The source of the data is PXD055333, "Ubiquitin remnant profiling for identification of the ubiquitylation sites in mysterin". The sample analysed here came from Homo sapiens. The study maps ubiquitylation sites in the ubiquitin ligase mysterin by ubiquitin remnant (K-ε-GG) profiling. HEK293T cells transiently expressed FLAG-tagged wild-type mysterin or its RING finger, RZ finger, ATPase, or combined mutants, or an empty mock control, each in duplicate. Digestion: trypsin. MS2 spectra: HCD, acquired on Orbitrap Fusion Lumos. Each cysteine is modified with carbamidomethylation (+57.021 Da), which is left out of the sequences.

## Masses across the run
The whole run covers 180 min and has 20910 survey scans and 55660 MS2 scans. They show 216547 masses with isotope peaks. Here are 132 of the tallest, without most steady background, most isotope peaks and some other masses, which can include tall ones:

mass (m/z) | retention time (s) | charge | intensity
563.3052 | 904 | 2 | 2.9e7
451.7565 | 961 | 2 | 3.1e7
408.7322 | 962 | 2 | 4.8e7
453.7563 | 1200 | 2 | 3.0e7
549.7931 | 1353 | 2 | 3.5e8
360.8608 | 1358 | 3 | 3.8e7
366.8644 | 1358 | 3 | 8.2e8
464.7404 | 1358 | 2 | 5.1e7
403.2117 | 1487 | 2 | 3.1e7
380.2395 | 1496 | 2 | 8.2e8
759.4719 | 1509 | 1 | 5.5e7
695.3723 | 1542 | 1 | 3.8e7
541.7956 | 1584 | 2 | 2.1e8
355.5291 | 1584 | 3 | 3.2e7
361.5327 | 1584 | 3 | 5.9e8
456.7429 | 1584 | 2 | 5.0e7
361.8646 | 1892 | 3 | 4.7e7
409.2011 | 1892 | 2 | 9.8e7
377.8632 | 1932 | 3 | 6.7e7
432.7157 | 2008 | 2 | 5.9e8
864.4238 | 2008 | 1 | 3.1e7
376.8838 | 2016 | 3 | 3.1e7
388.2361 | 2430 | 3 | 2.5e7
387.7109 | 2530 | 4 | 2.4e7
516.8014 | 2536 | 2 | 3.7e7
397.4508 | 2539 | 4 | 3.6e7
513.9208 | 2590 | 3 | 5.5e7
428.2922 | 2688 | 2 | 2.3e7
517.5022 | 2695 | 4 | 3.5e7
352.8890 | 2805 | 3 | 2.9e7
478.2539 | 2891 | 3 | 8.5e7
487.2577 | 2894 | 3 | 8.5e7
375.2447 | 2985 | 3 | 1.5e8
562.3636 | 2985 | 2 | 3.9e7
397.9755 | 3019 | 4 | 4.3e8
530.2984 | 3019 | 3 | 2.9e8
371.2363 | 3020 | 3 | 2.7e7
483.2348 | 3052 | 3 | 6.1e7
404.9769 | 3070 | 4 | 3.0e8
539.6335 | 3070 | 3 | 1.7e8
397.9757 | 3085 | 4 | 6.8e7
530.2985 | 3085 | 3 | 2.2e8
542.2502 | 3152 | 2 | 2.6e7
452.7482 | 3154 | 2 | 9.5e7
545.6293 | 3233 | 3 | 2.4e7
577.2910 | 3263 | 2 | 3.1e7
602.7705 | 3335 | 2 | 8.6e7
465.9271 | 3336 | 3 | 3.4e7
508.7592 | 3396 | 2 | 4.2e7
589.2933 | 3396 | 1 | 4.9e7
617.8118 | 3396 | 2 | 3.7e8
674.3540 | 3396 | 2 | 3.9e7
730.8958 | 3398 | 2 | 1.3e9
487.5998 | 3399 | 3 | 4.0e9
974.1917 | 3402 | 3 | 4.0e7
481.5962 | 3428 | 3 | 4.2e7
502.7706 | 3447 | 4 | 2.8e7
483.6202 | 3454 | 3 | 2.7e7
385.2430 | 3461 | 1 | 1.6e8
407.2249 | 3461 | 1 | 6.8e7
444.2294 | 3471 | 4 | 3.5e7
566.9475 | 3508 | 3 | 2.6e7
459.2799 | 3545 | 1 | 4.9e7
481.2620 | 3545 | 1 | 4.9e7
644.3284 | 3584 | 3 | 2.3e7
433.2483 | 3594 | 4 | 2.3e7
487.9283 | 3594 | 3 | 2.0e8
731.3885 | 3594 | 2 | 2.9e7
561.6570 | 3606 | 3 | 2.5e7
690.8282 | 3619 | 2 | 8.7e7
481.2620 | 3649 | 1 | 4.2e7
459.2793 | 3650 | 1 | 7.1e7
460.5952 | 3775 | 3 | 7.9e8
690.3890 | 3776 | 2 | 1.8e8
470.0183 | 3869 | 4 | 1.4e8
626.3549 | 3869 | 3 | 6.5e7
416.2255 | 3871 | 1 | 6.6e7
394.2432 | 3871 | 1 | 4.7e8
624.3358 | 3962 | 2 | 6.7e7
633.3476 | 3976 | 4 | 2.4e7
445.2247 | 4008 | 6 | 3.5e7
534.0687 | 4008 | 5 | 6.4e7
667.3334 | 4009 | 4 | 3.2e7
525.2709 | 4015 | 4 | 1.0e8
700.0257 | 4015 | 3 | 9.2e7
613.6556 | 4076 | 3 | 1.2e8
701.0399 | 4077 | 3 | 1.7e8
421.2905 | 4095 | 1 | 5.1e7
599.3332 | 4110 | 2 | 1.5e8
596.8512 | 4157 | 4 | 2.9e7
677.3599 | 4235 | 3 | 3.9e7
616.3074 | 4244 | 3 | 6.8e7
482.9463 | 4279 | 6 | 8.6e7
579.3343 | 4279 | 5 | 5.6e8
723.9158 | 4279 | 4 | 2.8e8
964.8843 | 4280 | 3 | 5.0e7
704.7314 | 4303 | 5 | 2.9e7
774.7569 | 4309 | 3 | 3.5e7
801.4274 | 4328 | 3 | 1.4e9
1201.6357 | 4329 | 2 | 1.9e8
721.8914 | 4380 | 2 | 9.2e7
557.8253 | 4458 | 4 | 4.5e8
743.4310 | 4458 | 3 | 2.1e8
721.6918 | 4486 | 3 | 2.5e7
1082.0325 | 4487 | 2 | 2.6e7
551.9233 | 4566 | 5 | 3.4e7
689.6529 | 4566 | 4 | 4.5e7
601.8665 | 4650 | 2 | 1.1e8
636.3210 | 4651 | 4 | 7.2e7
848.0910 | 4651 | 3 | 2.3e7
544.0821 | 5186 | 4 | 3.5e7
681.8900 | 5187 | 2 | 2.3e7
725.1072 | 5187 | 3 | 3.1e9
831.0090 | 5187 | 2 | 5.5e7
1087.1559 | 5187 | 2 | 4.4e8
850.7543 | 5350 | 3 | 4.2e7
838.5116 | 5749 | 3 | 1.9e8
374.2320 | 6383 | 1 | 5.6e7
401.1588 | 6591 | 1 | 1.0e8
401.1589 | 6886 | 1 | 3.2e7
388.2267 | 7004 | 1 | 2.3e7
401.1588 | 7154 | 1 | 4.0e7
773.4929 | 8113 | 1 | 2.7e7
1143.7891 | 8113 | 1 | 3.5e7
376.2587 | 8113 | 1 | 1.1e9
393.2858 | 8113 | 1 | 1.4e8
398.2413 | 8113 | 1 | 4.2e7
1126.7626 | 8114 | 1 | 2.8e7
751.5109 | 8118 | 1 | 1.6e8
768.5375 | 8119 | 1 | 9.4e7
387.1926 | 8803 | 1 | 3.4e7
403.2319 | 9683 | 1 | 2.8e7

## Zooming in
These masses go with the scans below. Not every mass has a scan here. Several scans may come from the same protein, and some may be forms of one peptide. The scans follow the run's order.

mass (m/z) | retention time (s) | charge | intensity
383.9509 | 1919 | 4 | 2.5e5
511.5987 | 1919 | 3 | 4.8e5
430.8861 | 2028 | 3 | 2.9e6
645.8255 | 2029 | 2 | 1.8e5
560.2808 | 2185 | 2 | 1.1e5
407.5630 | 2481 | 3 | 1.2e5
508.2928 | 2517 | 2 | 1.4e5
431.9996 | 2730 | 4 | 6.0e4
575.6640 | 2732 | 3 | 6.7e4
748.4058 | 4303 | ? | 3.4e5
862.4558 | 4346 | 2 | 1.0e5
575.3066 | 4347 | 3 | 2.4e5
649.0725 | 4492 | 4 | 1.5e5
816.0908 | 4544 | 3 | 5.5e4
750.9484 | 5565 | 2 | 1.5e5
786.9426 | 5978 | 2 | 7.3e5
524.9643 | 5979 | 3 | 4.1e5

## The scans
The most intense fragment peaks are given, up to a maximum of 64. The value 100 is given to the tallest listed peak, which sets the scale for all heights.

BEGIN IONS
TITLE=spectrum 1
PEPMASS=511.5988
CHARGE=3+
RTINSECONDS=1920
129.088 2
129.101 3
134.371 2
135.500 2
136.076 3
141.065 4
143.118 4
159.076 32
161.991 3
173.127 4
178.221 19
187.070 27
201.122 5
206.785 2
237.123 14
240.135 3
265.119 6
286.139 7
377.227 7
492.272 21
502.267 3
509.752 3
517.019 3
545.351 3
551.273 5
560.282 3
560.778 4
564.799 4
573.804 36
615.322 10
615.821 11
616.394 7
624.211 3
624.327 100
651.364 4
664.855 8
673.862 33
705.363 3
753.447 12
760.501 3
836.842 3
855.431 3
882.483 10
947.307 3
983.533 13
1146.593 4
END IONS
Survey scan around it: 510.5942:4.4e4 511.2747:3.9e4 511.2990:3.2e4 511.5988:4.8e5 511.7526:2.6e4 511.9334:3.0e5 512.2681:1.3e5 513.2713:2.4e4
Peak assignments:
ion	m/z
y3 +K[+114.0429]RK	545.351
y5 +HA	753.447
y5²⁺	377.227
y6 +E	882.483
y7 +T	983.533
y7²⁺	492.272
y8 +Y	1146.593
y8²⁺	573.804
y9²⁺ +T	624.327
y10²⁺ +V	673.862
b2 +DA	187.070
b3 +V	286.139
y1-H2O	129.101
y8-H2O²⁺	564.799
y9-H2O²⁺	615.322
y10-H2O²⁺	664.855
a2	159.076
int. VT-CO	173.127
int. VT	201.122
int. TY-CO	237.123
int. TY	265.119
Y immonium	136.076
y9-H2O²⁺ M+1	615.821
Putative peptide: DAVTYTEHAK[+114.0429]RK (highly likely); alternatively DAVTYTEHAKRK[+114.0429] (less likely)
Localization is not certain.
Source protein: Histone H4 (H4C1, P62805)

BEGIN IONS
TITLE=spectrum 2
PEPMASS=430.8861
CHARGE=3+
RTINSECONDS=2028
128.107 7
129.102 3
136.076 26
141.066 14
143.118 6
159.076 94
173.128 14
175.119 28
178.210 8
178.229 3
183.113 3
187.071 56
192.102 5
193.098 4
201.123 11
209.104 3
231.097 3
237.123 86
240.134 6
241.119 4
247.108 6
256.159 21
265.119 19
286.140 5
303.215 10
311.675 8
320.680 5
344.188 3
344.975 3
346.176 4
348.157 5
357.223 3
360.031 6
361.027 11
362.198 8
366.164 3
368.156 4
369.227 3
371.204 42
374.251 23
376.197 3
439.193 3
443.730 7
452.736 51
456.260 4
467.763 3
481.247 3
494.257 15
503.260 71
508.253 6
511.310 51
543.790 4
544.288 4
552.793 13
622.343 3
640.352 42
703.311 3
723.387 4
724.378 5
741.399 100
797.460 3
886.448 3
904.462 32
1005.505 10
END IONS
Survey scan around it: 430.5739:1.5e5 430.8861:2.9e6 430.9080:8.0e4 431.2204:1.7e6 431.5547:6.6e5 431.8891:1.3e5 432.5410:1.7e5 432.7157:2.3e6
Against scan 1, this peptide measures about 242.14 Da lighter. Recurring here: scan 1's b2 and b3. Moved by the same mass, divided by the ion's charge: scan 1's y3 to 303.215 (y2 here), y5 to 511.310 (y4 here), y5²⁺ to 256.159 (y4²⁺ here), y6 to 640.352 (y5 here), y7 to 741.399 (y6 here).
Peak assignments:
ion	m/z
y1 +R	175.119
y2 +K	303.215
y3 +A	374.251
y4 +H	511.310
y4²⁺	256.159
y5 +E	640.352
y5²⁺	320.680
y6 +T	741.399
y6²⁺	371.204
y7 +Y	904.462
y7²⁺	452.736
y8 +T	1005.505
y8²⁺	503.260
y9²⁺ +V	552.793
b2 +DA	187.071
b3 +V	286.140
y3-NH3	357.223
y5-H2O	622.343
y5-H2O²⁺	311.675
y6-H2O	723.387
y6-NH3	724.378
y6-H2O²⁺	362.198
y7-H2O	886.448
y7-H2O²⁺	443.730
y8-H2O²⁺	494.257
y9-H2O²⁺	543.790
a2	159.076
int. VT-CO	173.128
int. VT-H2O	183.113
int. VT	201.123
int. HA	209.104
int. TE	231.097
int. TY-CO	237.123
int. TY-H2O	247.108
int. TY	265.119
int. TYT-H2O	348.157
int. TYT	366.164
int. TEH	368.156
int. TEHA	439.193
Y immonium	136.076
y9-H2O²⁺ M+1	544.288
Putative peptide: DAVTYTEHAKR (almost certain)
Source protein: Histone H4 (H4C1, P62805)

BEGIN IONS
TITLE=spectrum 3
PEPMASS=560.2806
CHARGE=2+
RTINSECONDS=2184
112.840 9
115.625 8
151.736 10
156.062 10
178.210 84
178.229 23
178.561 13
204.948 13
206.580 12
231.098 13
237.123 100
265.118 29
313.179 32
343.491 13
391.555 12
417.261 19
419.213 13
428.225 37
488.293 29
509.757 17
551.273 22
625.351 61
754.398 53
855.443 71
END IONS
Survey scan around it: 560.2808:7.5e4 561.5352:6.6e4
Peak assignments:
ion	m/z
y2 +K[+114.0429]R	417.261
y3 +A	488.293
y4 +H	625.351
y4²⁺	313.179
y5 +E	754.398
y6 +T	855.443
y6²⁺	428.225
y7²⁺ +Y	509.757
b2 +TY	265.118
a2	237.123
prec-H2O²⁺	551.273
int. TE	231.098
Putative peptide: TYTEHAK[+114.0429]R (almost certain)
Source protein: Histone H4 (H4C1, P62805)

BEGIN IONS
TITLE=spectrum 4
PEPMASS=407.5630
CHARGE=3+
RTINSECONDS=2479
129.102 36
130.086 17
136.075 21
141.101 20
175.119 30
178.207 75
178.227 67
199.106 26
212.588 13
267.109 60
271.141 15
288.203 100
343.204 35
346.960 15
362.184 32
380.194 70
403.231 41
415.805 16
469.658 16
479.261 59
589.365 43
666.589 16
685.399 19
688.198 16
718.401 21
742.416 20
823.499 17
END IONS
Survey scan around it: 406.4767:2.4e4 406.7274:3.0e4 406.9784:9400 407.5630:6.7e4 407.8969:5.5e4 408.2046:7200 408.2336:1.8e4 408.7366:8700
Peak assignments:
ion	m/z
y1 +R	175.119
y2 +I	288.203
y3 +D	403.231
y5 +PK[+114.0429]	742.416
b2 +HE	267.109
b3 +I	380.194
b4 +V	479.261
b3-H2O	362.184
Putative peptide: HEIVPK[+114.0429]DIR (almost certain)
Source protein: Proteasome subunit alpha type-3 (PSMA3, P25788)

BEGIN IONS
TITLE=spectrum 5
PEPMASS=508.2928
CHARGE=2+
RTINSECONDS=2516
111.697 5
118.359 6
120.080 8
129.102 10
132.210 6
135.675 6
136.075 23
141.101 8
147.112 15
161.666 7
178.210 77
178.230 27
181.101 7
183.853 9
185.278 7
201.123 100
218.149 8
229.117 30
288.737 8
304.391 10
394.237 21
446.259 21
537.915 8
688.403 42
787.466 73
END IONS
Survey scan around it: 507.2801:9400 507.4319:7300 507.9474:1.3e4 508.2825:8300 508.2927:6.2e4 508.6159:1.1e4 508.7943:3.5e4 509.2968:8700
Peak assignments:
ion	m/z
y1 +K	147.112
y2 +A	218.149
y4 +EV	446.259
y5 +K[+114.0429]	688.403
y6 +V	787.466
y6²⁺	394.237
b2 +DI	229.117
y1-H2O	129.102
a2	201.123
Putative peptide: DIVK[+114.0429]EVAK (almost certain)
Source protein: Proteasome subunit alpha type-3 (PSMA3, P25788)

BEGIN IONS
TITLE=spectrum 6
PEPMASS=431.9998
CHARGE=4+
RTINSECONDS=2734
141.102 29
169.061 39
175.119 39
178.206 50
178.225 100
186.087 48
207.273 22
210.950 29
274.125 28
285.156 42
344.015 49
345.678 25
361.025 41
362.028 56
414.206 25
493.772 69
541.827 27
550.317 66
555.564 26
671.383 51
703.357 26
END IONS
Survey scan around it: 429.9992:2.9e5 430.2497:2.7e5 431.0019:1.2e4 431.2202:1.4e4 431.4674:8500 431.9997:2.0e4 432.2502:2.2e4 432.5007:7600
Peak assignments:
ion	m/z
y1 +R	175.119
y9²⁺	493.772
y10²⁺ +I	550.317
y11²⁺ +K[+114.0429]	671.383
b2 +GQ	186.087
b3 +V	285.156
b2-NH3	169.061
Putative peptide: GQVVK[+114.0429]IIRPSETAGR (highly likely)
Source protein: DNA-directed RNA polymerases I, II, and III subunit RPABC1 (POLR2E, P19388)

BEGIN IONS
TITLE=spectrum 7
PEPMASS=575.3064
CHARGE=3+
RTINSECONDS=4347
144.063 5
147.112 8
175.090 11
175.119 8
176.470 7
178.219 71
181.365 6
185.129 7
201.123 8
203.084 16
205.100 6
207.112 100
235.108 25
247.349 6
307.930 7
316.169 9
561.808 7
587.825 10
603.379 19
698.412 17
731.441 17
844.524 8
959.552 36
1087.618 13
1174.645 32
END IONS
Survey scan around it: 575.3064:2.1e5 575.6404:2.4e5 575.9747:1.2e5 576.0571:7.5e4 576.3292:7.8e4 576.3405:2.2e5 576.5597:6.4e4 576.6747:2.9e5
Peak assignments:
ion	m/z
y1 +K	147.112
y4 +K[+114.0429]TI	603.379
y5 +Q	731.441
y6 +I	844.524
y7 +D	959.552
y8 +Q	1087.618
y9 +S	1174.645
y9²⁺	587.825
b2 +SF	235.108
a2	207.112
int. MA-CO	175.090
int. AL	185.129
int. LS	201.123
int. MA	203.084
int. MAL	316.169
Putative peptide: SFMALSQDIQK[+114.0429]TIK (almost certain)
Source protein: Caprin-1 (CAPRIN1, Q14444)

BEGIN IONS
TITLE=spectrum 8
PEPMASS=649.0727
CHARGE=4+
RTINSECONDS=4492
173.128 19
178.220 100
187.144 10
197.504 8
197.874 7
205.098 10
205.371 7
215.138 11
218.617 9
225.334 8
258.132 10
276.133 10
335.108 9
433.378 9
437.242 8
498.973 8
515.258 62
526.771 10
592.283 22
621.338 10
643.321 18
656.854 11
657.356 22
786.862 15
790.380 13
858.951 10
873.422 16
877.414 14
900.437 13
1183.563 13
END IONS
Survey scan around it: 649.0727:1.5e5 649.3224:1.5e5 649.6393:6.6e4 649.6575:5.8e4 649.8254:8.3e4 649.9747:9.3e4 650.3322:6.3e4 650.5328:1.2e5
Peak assignments:
ion	m/z
y4	515.258
y4²⁺	258.132
y5 +Q	643.321
y6 +F	790.380
y7 +S	877.414
b8²⁺	526.771
b10²⁺ +LF	656.854
Putative peptide: LK[+114.0429]EHLTESLFFEQSFQPENR (highly likely)
Source protein: Motile sperm domain-containing protein 1 (MOSPD1, Q9UJG1)

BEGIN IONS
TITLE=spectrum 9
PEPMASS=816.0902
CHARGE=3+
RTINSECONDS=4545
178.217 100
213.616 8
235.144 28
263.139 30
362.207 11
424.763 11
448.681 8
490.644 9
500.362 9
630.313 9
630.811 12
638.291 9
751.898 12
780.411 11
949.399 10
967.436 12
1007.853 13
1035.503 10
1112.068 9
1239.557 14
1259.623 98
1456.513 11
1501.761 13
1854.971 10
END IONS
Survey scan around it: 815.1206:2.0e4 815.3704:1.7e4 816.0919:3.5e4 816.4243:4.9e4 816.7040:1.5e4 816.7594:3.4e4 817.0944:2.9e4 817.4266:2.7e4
Peak assignments:
ion	m/z
y10	1259.623
y10²⁺	630.313
y11 +K[+114.0429]	1501.761
b2 +YV	263.139
b3 +V	362.207
a2	235.144
y10²⁺ M+1	630.811
Putative peptide: YVVVDAAGAVK[+114.0429]PQCCVDIVIR (highly likely)
Source protein: Motile sperm domain-containing protein 1 (MOSPD1, Q9UJG1)

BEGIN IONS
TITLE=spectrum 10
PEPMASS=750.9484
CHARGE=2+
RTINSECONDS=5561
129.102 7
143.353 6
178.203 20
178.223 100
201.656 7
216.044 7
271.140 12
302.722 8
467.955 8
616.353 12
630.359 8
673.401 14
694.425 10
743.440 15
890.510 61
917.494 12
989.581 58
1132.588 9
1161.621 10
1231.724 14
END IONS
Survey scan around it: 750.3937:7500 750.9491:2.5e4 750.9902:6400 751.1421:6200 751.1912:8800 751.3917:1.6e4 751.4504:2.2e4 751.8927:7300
Peak assignments:
ion	m/z
y5	630.359
y6 +L	743.440
y7 +F	890.510
y8 +V	989.581
y9 +K[+114.0429]	1231.724
y9²⁺	616.353
a2	129.102
Putative peptide: GVLK[+114.0429]VFLENVIR (highly likely)
Source protein: Histone H4 (H4C1, P62805)

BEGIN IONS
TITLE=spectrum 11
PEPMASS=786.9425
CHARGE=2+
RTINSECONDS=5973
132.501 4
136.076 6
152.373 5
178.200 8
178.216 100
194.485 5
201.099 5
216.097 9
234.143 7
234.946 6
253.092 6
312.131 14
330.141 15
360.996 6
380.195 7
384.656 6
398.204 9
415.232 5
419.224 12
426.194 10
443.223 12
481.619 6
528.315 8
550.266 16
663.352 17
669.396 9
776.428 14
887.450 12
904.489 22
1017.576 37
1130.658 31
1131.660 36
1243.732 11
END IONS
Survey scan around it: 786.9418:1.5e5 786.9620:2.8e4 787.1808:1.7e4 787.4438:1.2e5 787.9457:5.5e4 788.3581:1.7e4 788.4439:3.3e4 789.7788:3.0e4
Peak assignments:
ion	m/z
y2 +SK	234.143
y4 +NA	419.224
y5 +M	550.266
y6 +L	663.352
y7 +L	776.428
y8 +Q	904.489
y9 +L	1017.576
y10 +L	1130.658
y11 +I	1243.732
b4	330.141
b5 +I	443.223
b7 +LL	669.396
y8-NH3	887.450
b4-H2O	312.131
b5-NH3	426.194
a5	415.232
int. SQ	216.097
y10 M+1	1131.660
Putative peptide: GGSQILLQLLMNASK (almost certain)
Source protein: Cytosolic carboxypeptidase 1 (AGTPBP1, Q9UPW5)

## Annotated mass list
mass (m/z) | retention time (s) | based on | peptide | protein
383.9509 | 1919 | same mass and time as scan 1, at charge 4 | DAVTYTEHAK[+114.0429]RK (site uncertain) | H4C1
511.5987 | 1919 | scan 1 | DAVTYTEHAK[+114.0429]RK (site uncertain) | H4C1
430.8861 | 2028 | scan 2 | DAVTYTEHAKR | H4C1
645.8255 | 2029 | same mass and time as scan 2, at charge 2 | DAVTYTEHAKR | H4C1
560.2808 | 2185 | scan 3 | TYTEHAK[+114.0429]R | H4C1
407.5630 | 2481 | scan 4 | HEIVPK[+114.0429]DIR | PSMA3
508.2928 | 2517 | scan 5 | DIVK[+114.0429]EVAK | PSMA3
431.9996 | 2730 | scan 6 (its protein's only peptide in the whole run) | GQVVK[+114.0429]IIRPSETAGR | POLR2E (rests on one peptide)
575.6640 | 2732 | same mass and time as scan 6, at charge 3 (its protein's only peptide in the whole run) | GQVVK[+114.0429]IIRPSETAGR | POLR2E (rests on one peptide)
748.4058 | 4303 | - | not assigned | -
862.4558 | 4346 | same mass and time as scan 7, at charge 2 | SFMALSQDIQK[+114.0429]TIK | CAPRIN1
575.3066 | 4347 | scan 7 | SFMALSQDIQK[+114.0429]TIK | CAPRIN1
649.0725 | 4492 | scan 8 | LK[+114.0429]EHLTESLFFEQSFQPENR | MOSPD1
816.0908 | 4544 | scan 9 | YVVVDAAGAVK[+114.0429]PQCCVDIVIR | MOSPD1
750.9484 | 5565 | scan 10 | GVLK[+114.0429]VFLENVIR | H4C1
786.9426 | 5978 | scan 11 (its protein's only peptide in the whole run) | GGSQILLQLLMNASK | AGTPBP1 (rests on one peptide)
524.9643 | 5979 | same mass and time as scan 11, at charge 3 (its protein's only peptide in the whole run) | GGSQILLQLLMNASK | AGTPBP1 (rests on one peptide)

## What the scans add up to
- Scans 1, 2, 3 and 10: 4 peptides of Histone H4 (H4C1, P62805). These scans cover residues 57-80 of its 103 residues.
- Scans 4 and 5: 2 peptides of Proteasome subunit alpha type-3 (PSMA3, P25788). These scans cover residues 189-196 and 225-233 of its 255 residues.
- Scans 8 and 9: 2 peptides of Motile sperm domain-containing protein 1 (MOSPD1, Q9UJG1). These scans cover residues 60-80 and 133-152 of its 213 residues.